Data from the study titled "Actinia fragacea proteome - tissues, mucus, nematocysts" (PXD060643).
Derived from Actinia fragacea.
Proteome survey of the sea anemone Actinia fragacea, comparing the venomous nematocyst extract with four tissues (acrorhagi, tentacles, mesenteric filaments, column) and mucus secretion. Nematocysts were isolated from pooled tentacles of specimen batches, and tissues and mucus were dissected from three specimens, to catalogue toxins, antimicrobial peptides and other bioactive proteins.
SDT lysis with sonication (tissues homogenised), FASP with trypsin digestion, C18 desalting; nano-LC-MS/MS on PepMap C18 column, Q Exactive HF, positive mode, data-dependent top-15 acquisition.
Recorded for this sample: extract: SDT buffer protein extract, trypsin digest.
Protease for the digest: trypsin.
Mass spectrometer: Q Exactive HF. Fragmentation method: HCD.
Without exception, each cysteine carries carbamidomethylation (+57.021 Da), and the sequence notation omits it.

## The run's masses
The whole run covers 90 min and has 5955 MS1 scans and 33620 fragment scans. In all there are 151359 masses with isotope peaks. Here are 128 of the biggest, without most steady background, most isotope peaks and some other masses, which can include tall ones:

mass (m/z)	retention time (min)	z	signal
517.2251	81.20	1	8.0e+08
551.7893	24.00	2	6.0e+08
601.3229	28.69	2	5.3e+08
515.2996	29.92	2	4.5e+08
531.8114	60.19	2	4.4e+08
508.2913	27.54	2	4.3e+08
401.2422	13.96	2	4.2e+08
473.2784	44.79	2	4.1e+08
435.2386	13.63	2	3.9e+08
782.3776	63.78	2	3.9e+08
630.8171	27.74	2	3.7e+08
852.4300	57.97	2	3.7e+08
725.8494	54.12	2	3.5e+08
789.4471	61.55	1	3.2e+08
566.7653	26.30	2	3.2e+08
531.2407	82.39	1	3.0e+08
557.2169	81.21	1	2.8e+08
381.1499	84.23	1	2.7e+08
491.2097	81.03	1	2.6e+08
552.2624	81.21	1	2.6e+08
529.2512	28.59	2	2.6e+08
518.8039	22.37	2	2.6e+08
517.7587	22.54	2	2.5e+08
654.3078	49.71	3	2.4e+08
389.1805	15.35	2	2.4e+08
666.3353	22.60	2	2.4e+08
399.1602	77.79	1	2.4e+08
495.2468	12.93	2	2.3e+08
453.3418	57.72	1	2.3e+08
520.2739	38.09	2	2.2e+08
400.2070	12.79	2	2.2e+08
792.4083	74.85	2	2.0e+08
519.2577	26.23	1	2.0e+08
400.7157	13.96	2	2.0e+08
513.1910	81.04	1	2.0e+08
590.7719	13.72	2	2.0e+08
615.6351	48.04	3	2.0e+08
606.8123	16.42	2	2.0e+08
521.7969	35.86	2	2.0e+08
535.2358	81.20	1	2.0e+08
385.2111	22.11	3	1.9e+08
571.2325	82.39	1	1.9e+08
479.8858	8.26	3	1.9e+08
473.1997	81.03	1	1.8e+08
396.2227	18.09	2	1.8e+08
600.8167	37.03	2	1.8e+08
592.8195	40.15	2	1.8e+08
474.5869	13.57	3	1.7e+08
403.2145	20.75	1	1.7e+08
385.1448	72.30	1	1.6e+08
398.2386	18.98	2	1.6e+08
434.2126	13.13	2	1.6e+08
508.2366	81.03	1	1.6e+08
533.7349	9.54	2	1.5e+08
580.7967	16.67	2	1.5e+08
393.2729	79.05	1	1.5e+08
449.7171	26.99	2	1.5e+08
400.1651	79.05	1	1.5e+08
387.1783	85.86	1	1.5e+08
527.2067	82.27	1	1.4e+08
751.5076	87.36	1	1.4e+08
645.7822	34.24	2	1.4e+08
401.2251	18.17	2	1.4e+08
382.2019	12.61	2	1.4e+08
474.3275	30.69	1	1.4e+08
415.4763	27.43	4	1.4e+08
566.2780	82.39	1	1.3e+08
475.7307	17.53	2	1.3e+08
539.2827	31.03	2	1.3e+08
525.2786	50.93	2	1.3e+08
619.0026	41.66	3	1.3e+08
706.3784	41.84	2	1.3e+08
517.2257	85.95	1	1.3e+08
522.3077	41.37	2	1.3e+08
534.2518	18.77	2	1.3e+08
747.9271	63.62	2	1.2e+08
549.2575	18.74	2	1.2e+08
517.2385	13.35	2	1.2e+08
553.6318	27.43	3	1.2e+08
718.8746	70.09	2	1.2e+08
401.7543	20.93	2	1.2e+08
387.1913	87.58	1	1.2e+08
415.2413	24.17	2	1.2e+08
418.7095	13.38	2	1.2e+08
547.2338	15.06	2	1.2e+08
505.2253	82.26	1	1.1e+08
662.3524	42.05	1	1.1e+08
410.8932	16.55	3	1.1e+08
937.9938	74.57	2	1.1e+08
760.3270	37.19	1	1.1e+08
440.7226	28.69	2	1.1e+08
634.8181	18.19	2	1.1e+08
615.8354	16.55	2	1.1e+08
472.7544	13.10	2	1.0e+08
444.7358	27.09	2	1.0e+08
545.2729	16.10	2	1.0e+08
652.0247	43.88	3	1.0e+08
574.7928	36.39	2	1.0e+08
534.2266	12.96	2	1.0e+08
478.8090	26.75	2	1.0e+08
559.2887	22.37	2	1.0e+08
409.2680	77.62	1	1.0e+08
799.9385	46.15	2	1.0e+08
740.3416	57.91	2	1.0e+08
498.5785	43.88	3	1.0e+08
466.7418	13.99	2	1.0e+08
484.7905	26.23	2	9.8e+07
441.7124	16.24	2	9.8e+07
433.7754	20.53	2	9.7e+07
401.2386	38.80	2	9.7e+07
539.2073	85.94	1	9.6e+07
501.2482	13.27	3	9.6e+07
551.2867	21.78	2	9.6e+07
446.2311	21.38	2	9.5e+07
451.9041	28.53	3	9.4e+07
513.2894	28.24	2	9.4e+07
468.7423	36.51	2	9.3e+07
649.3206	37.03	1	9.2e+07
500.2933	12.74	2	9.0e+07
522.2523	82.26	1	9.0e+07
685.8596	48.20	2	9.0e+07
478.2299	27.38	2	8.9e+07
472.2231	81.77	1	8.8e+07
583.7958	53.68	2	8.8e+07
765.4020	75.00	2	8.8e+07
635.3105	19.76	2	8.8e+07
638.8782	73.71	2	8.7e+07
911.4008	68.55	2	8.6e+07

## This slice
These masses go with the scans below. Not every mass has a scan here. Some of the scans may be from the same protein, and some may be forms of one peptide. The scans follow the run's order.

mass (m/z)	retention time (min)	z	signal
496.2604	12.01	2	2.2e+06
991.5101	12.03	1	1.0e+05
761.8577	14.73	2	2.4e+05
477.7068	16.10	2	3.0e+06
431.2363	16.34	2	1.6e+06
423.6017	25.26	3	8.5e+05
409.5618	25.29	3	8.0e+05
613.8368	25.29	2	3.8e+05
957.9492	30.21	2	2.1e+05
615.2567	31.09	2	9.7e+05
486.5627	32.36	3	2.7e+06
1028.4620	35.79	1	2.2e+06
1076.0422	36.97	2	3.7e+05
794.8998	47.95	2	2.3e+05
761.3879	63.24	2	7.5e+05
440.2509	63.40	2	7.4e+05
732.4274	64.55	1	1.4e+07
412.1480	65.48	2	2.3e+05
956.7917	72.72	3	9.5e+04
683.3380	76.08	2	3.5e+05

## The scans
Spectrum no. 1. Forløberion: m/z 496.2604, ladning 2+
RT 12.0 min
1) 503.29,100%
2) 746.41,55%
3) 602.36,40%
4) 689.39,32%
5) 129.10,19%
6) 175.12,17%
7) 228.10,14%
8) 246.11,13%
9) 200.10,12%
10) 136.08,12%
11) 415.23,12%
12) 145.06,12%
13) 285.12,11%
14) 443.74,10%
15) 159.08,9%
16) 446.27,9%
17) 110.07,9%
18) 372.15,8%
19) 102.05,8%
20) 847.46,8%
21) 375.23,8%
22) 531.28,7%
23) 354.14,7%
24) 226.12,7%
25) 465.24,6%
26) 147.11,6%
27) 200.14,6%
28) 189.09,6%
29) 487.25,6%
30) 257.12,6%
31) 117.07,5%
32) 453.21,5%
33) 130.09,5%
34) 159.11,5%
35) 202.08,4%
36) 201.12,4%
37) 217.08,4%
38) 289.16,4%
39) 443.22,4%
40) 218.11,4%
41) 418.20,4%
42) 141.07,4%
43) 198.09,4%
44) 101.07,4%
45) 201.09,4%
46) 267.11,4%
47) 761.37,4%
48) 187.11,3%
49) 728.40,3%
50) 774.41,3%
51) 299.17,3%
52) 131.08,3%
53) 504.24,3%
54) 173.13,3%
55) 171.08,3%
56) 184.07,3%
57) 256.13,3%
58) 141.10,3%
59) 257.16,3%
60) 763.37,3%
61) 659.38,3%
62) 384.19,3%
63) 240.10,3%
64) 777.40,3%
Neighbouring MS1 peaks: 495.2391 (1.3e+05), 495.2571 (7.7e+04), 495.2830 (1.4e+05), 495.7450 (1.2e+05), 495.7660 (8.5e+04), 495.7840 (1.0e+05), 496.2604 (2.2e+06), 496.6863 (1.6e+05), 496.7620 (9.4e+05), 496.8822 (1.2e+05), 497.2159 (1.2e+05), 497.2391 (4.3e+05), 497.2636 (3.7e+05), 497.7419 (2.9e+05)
Proposed peptide: SGTGSVGATVR (99%)
Fragment matches: 175.12 y(1), 375.23 y(3), 446.27 y(4), 503.29 y(5), 602.36 y(6), 689.39 y(7), 746.41 y(8), 847.46 y(9), 145.06 b(2), 246.11 b(3), 257.16 y(2)-NH3, 728.40 y(8)-H2O, 415.23 y(9)-H2O(2+), 443.74 y(10)-H2O(2+), 228.10 b(3)-H2O, 285.12 b(4)-H2O, 372.15 b(5)-H2O, 117.07 a(2), 218.11 a(3), 487.25 p-H2O(2+), 131.08 int(GT-CO), 141.07 int(GT-H2O), 159.08 int(GT), 159.11 int(SV-CO), 173.13 int(TV-CO), 187.11 int(SV), 201.12 int(TV)

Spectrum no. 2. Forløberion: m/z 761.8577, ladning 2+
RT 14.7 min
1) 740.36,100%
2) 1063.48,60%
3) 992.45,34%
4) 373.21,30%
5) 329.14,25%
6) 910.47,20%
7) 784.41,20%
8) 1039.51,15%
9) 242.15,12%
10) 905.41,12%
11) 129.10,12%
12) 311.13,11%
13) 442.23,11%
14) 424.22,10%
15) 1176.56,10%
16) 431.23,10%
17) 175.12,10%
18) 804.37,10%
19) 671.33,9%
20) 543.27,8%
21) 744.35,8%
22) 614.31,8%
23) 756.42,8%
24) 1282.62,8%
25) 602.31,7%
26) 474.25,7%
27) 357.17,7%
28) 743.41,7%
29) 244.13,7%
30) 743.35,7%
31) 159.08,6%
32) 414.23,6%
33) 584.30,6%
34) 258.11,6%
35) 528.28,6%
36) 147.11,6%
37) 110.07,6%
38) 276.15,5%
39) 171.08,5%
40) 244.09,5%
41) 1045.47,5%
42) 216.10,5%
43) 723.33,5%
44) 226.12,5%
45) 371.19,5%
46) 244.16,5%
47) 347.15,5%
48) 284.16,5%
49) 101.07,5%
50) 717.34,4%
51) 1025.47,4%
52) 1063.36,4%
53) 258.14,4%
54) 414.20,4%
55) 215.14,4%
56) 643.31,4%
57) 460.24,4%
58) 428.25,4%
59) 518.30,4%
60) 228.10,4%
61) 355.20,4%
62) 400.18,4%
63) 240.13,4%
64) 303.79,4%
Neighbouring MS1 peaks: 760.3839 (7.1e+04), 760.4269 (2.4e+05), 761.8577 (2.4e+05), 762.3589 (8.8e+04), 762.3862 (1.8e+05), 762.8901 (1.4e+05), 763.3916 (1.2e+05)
Proposed peptide: ASSTIASTSN(+0.98)QTPEK (90%)
Fragment matches: 147.11 y(1), 276.15 y(2), 373.21 y(3), 474.25 y(4), 602.31 y(5), 717.34 y(6), 804.37 y(7), 905.41 y(8), 992.45 y(9), 1063.48 y(10), 1176.56 y(11), 159.08 b(2), 347.15 b(4), 460.24 b(5), 129.10 y(1)-H2O, 258.14 y(2)-H2O, 355.20 y(3)-H2O, 584.30 y(5)-H2O, 1045.47 y(10)-H2O, 228.10 b(3)-H2O, 329.14 b(4)-H2O, 442.23 b(5)-H2O, 101.07 imm Q

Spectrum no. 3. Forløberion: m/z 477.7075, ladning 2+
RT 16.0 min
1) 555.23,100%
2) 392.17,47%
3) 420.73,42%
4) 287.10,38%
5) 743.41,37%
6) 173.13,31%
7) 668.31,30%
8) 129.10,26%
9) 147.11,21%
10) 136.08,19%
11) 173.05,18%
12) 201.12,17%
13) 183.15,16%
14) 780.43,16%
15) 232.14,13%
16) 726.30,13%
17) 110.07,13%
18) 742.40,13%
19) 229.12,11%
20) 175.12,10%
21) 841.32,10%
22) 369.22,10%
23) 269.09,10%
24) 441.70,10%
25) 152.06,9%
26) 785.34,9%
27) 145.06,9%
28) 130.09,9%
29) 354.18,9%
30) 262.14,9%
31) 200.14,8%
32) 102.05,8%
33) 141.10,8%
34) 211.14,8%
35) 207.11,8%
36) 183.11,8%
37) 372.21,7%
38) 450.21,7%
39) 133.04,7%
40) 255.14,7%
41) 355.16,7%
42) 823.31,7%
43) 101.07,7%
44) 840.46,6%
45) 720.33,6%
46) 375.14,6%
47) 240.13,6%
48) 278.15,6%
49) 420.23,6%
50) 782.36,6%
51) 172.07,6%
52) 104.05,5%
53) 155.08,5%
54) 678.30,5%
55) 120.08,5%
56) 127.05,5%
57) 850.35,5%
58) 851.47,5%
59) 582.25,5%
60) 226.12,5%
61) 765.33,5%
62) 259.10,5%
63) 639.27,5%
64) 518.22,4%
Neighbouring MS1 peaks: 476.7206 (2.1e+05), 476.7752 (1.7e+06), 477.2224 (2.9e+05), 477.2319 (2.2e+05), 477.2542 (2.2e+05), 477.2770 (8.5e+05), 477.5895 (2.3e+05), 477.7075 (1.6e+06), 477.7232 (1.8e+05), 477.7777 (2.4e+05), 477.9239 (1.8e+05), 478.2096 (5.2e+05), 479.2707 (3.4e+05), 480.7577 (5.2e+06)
Proposed peptide: EVGNYCGR (80%)
Fragment matches: 175.12 y(1), 232.14 y(2), 392.17 y(3), 555.23 y(4), 726.30 y(6), 229.12 b(2), 375.14 y(3)-NH3, 102.05 a(1), 201.12 a(2), 133.04 imm C(cam), 136.08 imm Y

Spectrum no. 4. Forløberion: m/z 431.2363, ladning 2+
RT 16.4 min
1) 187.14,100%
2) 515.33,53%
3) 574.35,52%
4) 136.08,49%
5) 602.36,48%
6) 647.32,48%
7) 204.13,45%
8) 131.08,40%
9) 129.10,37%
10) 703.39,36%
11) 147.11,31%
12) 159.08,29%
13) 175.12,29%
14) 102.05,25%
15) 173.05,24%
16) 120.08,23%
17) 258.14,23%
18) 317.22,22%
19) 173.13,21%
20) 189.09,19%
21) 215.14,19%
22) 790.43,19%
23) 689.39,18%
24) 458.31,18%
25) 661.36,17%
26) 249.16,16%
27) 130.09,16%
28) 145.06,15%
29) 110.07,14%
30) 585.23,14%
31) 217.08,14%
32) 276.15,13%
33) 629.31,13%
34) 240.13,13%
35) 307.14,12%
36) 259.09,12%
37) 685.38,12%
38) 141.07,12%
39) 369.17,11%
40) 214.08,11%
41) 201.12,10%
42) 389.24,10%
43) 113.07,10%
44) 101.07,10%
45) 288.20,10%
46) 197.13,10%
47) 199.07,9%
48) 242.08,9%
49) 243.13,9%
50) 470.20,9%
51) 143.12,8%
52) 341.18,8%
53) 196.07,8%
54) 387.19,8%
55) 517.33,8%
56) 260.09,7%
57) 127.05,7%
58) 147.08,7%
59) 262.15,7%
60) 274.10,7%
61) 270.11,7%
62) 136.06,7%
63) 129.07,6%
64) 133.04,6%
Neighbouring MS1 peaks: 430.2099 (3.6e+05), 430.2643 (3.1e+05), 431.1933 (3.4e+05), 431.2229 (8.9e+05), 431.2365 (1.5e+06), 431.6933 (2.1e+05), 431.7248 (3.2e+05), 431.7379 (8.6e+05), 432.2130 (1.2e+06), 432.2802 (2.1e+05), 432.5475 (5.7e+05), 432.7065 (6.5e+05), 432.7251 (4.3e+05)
Proposed peptide: ASEGSLIGK (99%)
Fragment matches: 147.11 y(1), 204.13 y(2), 317.22 y(3), 517.33 y(5), 574.35 y(6), 703.39 y(7), 790.43 y(8), 159.08 b(2), 129.10 y(1)-H2O, 130.09 y(1)-NH3, 685.38 y(7)-H2O, 141.07 b(2)-H2O, 270.11 b(3)-H2O, 131.08 a(2), 240.13 int(GSL-H2O), 258.14 int(GSL), 274.10 int(SEG), 387.19 int(EGSL), 102.05 imm E

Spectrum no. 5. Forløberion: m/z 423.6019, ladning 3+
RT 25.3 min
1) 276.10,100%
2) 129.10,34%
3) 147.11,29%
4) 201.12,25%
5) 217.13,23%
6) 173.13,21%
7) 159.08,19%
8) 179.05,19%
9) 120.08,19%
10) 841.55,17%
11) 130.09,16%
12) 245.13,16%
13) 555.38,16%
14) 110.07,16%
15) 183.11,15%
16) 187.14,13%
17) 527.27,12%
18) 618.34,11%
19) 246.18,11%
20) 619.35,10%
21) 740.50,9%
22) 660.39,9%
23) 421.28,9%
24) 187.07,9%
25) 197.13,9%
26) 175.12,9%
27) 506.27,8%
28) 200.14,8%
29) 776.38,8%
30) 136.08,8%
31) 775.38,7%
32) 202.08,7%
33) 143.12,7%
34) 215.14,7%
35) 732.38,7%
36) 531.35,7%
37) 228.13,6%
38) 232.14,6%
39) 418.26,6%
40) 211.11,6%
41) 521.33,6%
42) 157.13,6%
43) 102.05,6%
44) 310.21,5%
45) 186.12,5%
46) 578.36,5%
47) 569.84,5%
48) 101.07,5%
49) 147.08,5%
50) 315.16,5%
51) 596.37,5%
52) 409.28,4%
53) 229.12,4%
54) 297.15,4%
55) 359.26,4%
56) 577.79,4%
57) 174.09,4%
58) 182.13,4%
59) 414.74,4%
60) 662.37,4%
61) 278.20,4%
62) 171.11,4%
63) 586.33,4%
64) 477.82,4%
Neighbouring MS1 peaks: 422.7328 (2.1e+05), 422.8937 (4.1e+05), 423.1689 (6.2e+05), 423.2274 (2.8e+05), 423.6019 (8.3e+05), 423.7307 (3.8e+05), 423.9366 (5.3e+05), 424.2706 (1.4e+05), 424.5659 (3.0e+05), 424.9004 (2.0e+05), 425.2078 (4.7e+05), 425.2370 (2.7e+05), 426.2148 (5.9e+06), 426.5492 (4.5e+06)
Proposed peptide: LNSLTGKPVIVK (99%)
Fragment matches: 147.11 y(1), 246.18 y(2), 359.26 y(3), 555.38 y(5), 278.20 y(5)(2+), 740.50 y(7), 841.55 y(8), 421.28 y(8)(2+), 477.82 y(9)(2+), 521.33 y(10)(2+), 578.36 y(11)(2+), 228.13 b(2), 315.16 b(3), 129.10 y(1)-H2O, 130.09 y(1)-NH3, 569.84 y(11)-NH3(2+), 211.11 b(2)-NH3, 297.15 b(3)-H2O, 200.14 a(2), 310.21 int(PVI), 409.28 int(PVIV)

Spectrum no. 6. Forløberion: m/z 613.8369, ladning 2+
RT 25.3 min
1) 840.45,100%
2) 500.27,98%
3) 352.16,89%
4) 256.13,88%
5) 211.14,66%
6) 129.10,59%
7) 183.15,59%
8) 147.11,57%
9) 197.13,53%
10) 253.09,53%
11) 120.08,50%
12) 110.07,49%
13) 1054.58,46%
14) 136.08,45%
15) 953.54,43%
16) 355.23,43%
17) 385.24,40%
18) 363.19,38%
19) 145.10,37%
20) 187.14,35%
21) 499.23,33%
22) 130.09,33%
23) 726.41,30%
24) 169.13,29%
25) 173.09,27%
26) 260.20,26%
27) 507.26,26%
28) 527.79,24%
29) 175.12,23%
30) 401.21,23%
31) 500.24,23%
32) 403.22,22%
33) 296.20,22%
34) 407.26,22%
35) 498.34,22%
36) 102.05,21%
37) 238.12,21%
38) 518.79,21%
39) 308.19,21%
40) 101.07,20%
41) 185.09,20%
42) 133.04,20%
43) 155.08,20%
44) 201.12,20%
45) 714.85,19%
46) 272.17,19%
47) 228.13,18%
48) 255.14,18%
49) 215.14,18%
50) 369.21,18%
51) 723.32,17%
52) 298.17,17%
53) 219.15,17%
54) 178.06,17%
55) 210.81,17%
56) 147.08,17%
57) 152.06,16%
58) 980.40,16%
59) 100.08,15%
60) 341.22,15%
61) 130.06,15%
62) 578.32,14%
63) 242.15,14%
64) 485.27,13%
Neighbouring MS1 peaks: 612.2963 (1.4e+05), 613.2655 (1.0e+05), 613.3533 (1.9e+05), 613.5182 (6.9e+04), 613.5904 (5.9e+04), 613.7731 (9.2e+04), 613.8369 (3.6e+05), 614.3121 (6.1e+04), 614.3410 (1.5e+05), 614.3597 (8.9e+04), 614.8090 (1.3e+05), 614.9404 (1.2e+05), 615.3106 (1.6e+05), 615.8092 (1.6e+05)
Proposed peptide: ATTLNLLHSEK (99%)
Fragment matches: 147.11 y(1), 363.19 y(3), 726.41 y(6), 840.45 y(7), 953.54 y(8), 1054.58 y(9), 527.79 y(9)(2+), 578.32 y(10)(2+), 173.09 b(2), 129.10 y(1)-H2O, 130.09 y(1)-NH3, 518.79 y(9)-H2O(2+), 155.08 b(2)-H2O, 256.13 b(3)-H2O, 369.21 b(4)-H2O, 145.10 a(2), 341.22 int(LNL), 102.05 imm E, 110.07 imm H

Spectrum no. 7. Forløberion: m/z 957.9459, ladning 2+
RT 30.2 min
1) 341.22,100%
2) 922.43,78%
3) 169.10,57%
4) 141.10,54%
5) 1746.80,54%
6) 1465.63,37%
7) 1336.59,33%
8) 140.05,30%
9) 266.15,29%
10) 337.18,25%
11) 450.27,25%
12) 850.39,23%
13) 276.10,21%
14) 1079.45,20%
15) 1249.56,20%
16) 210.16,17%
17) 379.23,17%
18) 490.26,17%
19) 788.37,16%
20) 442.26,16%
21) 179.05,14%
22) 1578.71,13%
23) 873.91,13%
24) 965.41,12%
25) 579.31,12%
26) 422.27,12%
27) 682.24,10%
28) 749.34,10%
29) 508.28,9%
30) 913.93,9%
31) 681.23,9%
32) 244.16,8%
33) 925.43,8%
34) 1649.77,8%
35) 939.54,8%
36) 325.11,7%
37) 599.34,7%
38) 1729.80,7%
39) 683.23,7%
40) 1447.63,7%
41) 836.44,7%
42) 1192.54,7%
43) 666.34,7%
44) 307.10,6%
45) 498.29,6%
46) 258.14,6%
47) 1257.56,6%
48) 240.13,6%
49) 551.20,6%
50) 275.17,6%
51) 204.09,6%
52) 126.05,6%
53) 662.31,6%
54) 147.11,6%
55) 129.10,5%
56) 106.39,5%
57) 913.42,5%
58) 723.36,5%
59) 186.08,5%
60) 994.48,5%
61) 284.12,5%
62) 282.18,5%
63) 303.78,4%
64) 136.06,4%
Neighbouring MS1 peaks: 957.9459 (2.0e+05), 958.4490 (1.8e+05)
Proposed peptide: APPAIESGLNDTSGDSQQK (90%)
Fragment matches: 147.11 y(1), 275.17 y(2), 490.26 y(4), 662.31 y(6), 749.34 y(7), 850.39 y(8), 965.41 y(9), 1079.45 y(10), 1192.54 y(11), 1249.56 y(12), 1336.59 y(13), 1465.63 y(14), 1578.71 y(15), 1649.77 y(16), 1746.80 y(17), 873.91 y(17)(2+), 922.43 y(18)(2+), 169.10 b(2), 266.15 b(3), 337.18 b(4), 450.27 b(5), 579.31 b(6), 666.34 b(7), 723.36 b(8), 836.44 b(9), 129.10 y(1)-H2O, 258.14 y(2)-NH3, 1447.63 y(14)-H2O, 913.42 y(18)-H2O(2+), 141.10 a(2), 422.27 a(5), 282.18 int(PAI), 379.23 int(PPAI), 508.28 int(PPAIE), 913.93 y(18)-H2O(2+) 13C

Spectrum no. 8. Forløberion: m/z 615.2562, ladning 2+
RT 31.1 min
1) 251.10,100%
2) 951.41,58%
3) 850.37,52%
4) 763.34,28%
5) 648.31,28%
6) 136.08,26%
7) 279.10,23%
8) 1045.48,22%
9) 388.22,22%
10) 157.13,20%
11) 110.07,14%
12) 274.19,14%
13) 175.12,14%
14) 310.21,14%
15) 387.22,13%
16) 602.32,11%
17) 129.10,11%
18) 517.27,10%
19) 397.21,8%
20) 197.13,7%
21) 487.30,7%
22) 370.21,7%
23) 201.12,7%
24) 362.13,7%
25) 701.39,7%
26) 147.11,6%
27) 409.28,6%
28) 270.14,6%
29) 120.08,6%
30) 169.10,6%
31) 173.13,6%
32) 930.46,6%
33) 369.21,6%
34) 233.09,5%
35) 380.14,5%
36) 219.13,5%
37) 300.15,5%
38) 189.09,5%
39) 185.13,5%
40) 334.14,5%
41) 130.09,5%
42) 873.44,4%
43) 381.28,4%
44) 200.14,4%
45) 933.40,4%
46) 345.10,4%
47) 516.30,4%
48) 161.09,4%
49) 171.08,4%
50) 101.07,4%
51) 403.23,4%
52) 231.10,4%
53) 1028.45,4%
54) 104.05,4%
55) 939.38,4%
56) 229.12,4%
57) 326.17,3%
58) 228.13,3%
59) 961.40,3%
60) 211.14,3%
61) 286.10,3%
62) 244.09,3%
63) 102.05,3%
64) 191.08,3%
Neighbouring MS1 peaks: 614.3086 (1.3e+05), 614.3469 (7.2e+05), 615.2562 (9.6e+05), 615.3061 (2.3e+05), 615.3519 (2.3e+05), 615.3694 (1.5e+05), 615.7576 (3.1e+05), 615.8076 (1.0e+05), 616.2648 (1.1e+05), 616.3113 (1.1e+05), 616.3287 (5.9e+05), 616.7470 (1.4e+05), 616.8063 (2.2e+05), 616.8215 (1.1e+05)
Proposed peptide: DYTSDMNEVR (99%)
Fragment matches: 175.12 y(1), 274.19 y(2), 403.23 y(3), 517.27 y(4), 648.31 y(5), 763.34 y(6), 850.37 y(7), 951.41 y(8), 279.10 b(2), 380.14 b(3), 933.40 y(8)-H2O, 362.13 b(3)-H2O, 251.10 a(2), 161.09 int(TS-CO), 171.08 int(TS-H2O), 189.09 int(TS), 201.12 int(EV-CO), 229.12 int(EV), 244.09 int(NE), 102.05 imm E, 104.05 imm M, 136.08 imm Y

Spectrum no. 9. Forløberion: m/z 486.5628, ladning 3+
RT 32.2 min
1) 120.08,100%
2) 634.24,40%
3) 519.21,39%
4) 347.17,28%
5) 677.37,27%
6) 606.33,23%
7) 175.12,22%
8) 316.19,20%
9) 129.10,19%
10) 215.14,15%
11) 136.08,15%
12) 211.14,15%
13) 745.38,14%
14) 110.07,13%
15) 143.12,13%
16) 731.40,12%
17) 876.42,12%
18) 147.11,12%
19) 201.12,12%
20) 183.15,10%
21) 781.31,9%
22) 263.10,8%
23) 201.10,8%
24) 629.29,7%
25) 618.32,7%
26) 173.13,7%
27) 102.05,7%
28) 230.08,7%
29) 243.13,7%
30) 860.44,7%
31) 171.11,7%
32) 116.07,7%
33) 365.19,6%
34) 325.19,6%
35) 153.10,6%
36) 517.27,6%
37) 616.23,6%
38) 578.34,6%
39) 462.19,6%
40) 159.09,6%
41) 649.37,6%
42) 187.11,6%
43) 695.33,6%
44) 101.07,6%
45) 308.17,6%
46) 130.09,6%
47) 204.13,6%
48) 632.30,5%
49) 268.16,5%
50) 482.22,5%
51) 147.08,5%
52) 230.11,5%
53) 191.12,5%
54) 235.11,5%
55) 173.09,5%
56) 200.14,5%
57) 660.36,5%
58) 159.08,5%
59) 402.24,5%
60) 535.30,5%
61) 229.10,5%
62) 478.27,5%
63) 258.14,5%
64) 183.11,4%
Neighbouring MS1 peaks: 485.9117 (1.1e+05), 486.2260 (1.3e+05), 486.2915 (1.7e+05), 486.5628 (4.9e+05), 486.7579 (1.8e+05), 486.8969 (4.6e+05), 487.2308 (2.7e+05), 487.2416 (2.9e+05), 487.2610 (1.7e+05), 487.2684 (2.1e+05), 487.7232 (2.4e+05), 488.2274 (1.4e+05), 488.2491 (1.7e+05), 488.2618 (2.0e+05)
Proposed peptide: GIHGLGAAFDGDGDR (99%)
Fragment matches: 175.12 y(1), 347.17 y(3), 462.19 y(4), 519.21 y(5), 634.24 y(6), 781.31 y(7), 171.11 b(2), 308.17 b(3), 365.19 b(4), 478.27 b(5), 535.30 b(6), 606.33 b(7), 677.37 b(8), 616.23 y(6)-H2O, 153.10 b(2)-H2O, 143.12 a(2), 578.34 a(7), 649.37 a(8), 230.08 int(GDG), 235.11 int(FD-CO), 263.10 int(FD), 110.07 imm H, 120.08 imm F

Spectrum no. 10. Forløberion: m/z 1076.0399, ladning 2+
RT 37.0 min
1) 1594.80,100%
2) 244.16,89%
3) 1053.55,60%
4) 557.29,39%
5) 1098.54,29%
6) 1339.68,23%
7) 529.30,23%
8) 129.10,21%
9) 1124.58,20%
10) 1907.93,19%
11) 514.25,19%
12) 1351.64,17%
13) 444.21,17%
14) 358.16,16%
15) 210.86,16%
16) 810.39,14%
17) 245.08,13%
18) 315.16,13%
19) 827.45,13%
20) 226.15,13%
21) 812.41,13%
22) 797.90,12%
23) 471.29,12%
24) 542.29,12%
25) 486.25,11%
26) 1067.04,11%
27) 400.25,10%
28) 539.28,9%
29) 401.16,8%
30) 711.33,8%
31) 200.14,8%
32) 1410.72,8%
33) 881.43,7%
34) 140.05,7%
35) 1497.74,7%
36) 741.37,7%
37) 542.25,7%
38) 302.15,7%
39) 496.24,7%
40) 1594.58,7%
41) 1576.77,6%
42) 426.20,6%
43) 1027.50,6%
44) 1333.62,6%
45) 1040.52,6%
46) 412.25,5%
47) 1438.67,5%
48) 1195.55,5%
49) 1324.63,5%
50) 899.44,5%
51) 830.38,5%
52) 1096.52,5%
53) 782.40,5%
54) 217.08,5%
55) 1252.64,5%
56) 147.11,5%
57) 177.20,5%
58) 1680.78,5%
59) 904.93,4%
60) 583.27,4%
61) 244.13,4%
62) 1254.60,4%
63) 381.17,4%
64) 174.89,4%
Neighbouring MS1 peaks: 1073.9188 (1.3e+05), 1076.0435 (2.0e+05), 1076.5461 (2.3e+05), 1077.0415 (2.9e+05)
Proposed peptide: no reliable match

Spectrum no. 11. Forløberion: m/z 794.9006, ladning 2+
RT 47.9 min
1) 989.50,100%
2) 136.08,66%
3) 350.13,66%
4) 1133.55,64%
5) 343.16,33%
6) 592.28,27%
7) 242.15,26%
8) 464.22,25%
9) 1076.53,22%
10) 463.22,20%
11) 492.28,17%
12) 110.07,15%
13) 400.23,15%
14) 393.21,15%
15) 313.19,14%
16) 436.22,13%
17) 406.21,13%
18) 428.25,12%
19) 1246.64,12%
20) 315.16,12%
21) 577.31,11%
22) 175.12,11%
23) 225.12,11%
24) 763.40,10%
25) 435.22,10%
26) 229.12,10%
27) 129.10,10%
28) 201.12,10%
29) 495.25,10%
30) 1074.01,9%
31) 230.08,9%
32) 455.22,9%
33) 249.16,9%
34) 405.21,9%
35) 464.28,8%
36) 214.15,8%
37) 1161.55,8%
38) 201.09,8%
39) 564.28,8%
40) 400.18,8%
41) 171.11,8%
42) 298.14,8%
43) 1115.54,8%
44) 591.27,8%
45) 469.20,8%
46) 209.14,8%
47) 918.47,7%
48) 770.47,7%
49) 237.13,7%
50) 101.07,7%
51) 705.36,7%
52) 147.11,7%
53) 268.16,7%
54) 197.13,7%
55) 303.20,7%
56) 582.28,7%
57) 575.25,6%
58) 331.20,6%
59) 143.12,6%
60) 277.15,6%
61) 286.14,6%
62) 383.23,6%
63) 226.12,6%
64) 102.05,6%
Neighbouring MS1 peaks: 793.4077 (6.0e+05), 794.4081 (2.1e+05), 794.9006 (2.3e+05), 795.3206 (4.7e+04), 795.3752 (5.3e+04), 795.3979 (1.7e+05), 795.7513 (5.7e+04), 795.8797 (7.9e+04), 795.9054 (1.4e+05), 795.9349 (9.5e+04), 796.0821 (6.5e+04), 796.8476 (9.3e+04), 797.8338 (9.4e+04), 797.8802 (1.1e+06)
Proposed peptide: IGGDLGSPESVTVAMR (99%)
Fragment matches: 175.12 y(1), 577.31 y(5), 763.40 y(7), 989.50 y(9), 495.25 y(9)(2+), 1076.53 y(10), 1133.55 y(11), 1246.64 y(12), 171.11 b(2), 343.16 b(4), 1115.54 y(11)-H2O, 582.28 b(7)-H2O, 143.12 a(2), 315.16 a(4), 230.08 int(GGD), 286.14 int(GDL), 102.05 imm E

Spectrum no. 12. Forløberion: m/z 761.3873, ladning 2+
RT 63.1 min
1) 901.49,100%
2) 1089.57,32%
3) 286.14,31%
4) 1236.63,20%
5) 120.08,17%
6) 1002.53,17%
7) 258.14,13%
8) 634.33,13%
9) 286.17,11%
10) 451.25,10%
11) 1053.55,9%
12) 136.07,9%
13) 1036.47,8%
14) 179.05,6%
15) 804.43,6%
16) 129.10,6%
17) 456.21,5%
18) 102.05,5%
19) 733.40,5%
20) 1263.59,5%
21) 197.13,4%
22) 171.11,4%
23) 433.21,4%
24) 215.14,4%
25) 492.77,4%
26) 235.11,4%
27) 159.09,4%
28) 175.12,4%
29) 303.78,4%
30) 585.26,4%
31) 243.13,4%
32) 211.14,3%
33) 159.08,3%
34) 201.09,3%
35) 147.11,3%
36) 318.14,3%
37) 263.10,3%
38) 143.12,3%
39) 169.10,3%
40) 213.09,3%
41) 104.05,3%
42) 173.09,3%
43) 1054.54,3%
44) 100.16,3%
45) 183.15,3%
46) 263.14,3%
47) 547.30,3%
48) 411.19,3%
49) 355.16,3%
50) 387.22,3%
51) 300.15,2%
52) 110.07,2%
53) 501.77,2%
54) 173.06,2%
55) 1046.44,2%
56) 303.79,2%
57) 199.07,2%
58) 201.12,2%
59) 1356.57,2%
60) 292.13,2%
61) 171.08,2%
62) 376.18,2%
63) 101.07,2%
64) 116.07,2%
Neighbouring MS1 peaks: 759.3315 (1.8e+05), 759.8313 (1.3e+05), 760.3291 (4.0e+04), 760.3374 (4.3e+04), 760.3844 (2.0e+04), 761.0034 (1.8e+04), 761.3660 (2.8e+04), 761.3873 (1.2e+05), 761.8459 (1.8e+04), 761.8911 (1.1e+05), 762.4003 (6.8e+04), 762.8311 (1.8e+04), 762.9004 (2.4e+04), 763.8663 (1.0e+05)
Proposed peptide: DGIFSTPAVSCVIR (99%)
Fragment matches: 175.12 y(1), 547.30 y(4), 634.33 y(5), 733.40 y(6), 804.43 y(7), 901.49 y(8), 451.25 y(8)(2+), 1002.53 y(9), 501.77 y(9)(2+), 1089.57 y(10), 1236.63 y(11), 173.06 b(2), 286.14 b(3), 433.21 b(4), 492.77 y(9)-H2O(2+), 258.14 a(3), 143.12 int(GI-CO), 169.10 int(PA), 171.11 int(GI), 235.11 int(FS), 120.08 imm F

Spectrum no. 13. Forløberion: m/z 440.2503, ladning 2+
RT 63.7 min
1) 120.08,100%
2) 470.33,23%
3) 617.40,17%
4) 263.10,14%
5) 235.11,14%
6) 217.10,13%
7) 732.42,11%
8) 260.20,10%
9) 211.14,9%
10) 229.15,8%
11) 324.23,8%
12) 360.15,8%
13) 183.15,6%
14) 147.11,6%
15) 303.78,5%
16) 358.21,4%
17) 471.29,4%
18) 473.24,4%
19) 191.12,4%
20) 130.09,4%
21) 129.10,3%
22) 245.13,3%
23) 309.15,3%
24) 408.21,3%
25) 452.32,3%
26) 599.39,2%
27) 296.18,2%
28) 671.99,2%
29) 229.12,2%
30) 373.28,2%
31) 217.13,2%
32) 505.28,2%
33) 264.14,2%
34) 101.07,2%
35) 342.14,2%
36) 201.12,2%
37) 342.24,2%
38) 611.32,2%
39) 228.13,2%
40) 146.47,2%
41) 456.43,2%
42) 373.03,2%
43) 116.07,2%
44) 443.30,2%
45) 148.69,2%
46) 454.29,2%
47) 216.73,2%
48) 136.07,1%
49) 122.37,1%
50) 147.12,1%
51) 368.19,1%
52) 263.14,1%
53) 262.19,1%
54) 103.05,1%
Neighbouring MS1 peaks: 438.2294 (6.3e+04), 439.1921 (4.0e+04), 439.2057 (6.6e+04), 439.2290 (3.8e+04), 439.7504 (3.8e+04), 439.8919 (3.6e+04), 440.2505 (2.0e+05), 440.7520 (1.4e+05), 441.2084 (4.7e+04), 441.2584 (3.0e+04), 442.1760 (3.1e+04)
Proposed peptide: FDFPLLK (99%)
Fragment matches: 147.11 y(1), 260.20 y(2), 373.28 y(3), 470.33 y(4), 617.40 y(5), 732.42 y(6), 263.10 b(2), 129.10 y(1)-H2O, 130.09 y(1)-NH3, 452.32 y(4)-H2O, 235.11 a(2), 183.15 int(PL-CO), 211.14 int(PL), 217.13 int(FP-CO), 245.13 int(FP), 324.23 int(PLL), 358.21 int(FPL), 360.15 int(DFP), 471.29 int(FPLL), 473.24 int(DFPL), 120.08 imm F

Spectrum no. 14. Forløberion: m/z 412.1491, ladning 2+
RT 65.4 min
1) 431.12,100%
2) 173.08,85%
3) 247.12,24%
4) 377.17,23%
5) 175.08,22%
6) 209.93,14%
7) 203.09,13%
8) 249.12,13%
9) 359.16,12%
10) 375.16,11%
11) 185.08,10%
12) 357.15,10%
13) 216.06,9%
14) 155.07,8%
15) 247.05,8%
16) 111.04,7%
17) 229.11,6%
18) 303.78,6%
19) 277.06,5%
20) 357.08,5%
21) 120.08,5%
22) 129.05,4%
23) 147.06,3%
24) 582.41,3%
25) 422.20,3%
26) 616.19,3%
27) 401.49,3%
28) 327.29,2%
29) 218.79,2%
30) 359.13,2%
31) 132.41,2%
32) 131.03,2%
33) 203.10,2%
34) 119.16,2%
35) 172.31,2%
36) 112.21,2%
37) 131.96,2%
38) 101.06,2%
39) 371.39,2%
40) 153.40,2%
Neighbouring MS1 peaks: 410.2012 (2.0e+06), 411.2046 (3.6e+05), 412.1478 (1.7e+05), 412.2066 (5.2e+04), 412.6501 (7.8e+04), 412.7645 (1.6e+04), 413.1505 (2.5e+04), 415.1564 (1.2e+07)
Proposed peptide: no peptide assigned

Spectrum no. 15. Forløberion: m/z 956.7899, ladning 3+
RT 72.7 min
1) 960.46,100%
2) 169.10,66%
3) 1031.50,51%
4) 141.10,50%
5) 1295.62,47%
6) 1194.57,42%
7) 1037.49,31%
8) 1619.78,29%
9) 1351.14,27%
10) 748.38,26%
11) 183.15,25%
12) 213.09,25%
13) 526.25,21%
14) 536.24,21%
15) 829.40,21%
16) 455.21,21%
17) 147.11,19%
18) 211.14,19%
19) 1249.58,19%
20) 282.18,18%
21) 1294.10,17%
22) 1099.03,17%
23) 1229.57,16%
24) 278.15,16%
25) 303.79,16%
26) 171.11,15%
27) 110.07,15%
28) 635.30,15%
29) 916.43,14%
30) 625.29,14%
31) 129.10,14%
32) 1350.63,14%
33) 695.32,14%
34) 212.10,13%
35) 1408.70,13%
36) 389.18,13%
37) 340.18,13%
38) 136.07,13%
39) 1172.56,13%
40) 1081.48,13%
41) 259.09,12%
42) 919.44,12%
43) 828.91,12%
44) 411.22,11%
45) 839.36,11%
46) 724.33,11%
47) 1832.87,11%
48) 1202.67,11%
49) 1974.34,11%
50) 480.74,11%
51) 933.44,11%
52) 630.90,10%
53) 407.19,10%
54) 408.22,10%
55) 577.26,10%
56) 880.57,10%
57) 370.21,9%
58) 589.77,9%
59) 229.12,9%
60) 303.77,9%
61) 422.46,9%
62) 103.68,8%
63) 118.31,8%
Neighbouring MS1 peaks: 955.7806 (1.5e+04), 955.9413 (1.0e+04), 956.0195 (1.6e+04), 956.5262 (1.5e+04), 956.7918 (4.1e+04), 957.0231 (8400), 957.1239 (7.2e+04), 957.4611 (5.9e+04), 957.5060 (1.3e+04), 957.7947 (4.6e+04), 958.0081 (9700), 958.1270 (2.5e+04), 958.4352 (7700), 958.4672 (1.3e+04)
Proposed peptide: APLEDFGGLHPDPNLTYAPDLVEEMK (99%)
Fragment matches: 147.11 y(1), 278.15 y(2), 407.19 y(3), 536.24 y(4), 635.30 y(5), 748.38 y(6), 960.46 y(8), 480.74 y(8)(2+), 1031.50 y(9), 1194.57 y(10), 1295.62 y(11), 1408.70 y(12), 1619.78 y(14), 916.43 y(16)(2+), 1229.57 y(22)(2+), 1294.10 y(23)(2+), 1350.63 y(24)(2+), 169.10 b(2), 282.18 b(3), 411.22 b(4), 526.25 b(5), 1037.49 b(10), 1249.58 b(12), 625.29 b(12)(2+), 919.44 b(17)(2+), 129.10 y(1)-H2O, 389.18 y(3)-H2O, 828.91 b(16)-H2O(2+), 829.40 b(16)-NH3(2+), 141.10 a(2), 171.11 int(GL), 183.15 int(PL-CO), 211.14 int(PL), 212.10 int(PN), 213.09 int(PD), 229.12 int(DL), 259.09 int(EE), 340.18 int(PLE), 455.21 int(PLED), 110.07 imm H, 136.07 imm Y, 1351.14 y(24)(2+) 13C

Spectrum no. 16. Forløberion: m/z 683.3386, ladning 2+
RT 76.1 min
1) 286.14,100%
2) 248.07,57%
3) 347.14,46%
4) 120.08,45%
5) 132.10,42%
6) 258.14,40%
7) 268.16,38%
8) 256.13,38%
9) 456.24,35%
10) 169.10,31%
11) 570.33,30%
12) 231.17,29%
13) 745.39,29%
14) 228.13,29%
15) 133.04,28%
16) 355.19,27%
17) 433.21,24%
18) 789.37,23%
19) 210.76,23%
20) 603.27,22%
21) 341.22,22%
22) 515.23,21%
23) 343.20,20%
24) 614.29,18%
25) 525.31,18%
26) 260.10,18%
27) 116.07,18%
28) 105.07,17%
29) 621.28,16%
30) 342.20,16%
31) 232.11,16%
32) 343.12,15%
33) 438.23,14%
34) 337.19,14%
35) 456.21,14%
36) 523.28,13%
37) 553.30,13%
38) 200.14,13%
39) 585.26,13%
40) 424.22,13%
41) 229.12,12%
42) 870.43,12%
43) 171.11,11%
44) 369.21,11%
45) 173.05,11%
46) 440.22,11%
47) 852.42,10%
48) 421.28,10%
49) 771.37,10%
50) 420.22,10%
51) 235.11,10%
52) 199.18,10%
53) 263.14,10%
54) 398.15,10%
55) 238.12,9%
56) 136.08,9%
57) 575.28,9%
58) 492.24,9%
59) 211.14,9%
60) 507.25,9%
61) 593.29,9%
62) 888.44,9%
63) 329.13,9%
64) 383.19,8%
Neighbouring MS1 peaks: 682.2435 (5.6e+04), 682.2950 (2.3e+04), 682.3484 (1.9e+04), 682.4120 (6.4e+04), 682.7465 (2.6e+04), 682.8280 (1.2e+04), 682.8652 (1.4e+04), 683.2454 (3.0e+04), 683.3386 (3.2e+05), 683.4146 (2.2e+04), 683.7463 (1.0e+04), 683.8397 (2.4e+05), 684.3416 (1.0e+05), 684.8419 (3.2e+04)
Against scan 12, the neutral mass is about 156.10 Da lighter. Shared peaks include that scan's b(2), b(3) and b(4). Shifted by that mass: scan 12's y(8) to 745.39 (y(7) here).
Proposed peptide: DGIFSTPAVSCVI (99%)
Fragment matches: 132.10 y(1), 231.17 y(2), 745.39 y(7), 173.05 b(2), 286.14 b(3), 433.21 b(4), 621.28 b(6), 789.37 b(8), 888.44 b(9), 603.27 b(6)-H2O, 771.37 b(8)-H2O, 870.43 b(9)-H2O, 258.14 a(3), 593.29 a(6), 268.16 int(PAV), 329.13 int(VSC-H2O), 347.14 int(VSC), 355.19 int(PAVS), 369.21 int(TPAV), 515.23 int(PAVSC), 614.29 int(PAVSCV), 120.08 imm F, 133.04 imm C(cam)

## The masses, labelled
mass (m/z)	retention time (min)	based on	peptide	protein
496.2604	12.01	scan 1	SGTGSVGATVR	phosphoglucomutase (alpha-D-glucose-1,6-bisphosphate-dependent) (A0A6P8J8R7)
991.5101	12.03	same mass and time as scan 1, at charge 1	SGTGSVGATVR	phosphoglucomutase (alpha-D-glucose-1,6-bisphosphate-dependent) (A0A6P8J8R7)
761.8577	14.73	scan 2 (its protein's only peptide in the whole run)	ASSTIASTSN(+0.98)QTPEK	Nuclear pore complex protein Nup153 (A0A6P8HVU2) (rests on one peptide)
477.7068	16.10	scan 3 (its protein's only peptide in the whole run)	EVGNYCGR (uncertain)	Trichohyalin-like (A0A6P8IU42), if the peptide is right (rests on one peptide)
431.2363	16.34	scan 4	ASEGSLIGK	phosphoglucomutase (alpha-D-glucose-1,6-bisphosphate-dependent) (A0A6P8J8R7)
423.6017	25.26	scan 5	LNSLTGKPVIVK	Sm protein F (A0A6P8IWL6)
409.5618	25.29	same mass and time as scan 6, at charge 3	ATTLNLLHSEK	Eukaryotic translation initiation factor 3 subunit J (A0A6P8IIF1)
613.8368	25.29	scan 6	ATTLNLLHSEK	Eukaryotic translation initiation factor 3 subunit J (A0A6P8IIF1)
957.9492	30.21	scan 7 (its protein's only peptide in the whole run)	APPAIESGLNDTSGDSQQK	Nuclear pore complex protein Nup153 (A0A6P8HVU2) (rests on one peptide)
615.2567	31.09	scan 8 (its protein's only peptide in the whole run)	DYTSDMNEVR	Hemicentin-2-like (A0A6P8HTE5) (rests on one peptide)
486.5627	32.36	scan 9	GIHGLGAAFDGDGDR	phosphoglucomutase (alpha-D-glucose-1,6-bisphosphate-dependent) (A0A6P8J8R7)
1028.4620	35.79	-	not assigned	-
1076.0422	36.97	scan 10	not assigned	-
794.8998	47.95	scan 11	IGGDLGSPESVTVAMR	Ubiquitin carboxyl-terminal hydrolase (A0A6P8HA51)
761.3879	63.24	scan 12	DGIFSTPAVSCVIR	phosphoglucomutase (alpha-D-glucose-1,6-bisphosphate-dependent) (A0A6P8J8R7)
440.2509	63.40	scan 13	FDFPLLK	phosphoglucomutase (alpha-D-glucose-1,6-bisphosphate-dependent) (A0A6P8J8R7)
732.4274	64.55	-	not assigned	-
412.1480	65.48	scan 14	not assigned	-
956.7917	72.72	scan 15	APLEDFGGLHPDPNLTYAPDLVEEMK	phosphoglucomutase (alpha-D-glucose-1,6-bisphosphate-dependent) (A0A6P8J8R7)
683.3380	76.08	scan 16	DGIFSTPAVSCVI	phosphoglucomutase (alpha-D-glucose-1,6-bisphosphate-dependent) (A0A6P8J8R7)

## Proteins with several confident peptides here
- Scans 1, 4, 9, 12, 13, 15 and 16: 7 peptides of phosphoglucomutase (alpha-D-glucose-1,6-bisphosphate-dependent) (LOC116307973, A0A6P8J8R7, Actinia tenebrosa). These scans cover residues 90-103, 200-206, 252-277, 279-293, 449-457 and 509-519 of its 566 residues.
- Scans 2 and 7: 2 peptides of Nuclear pore complex protein Nup153 (LOC116295703, A0A6P8HVU2, Actinia tenebrosa). These scans cover residues 596-610 and 1070-1088 of its 1560 residues.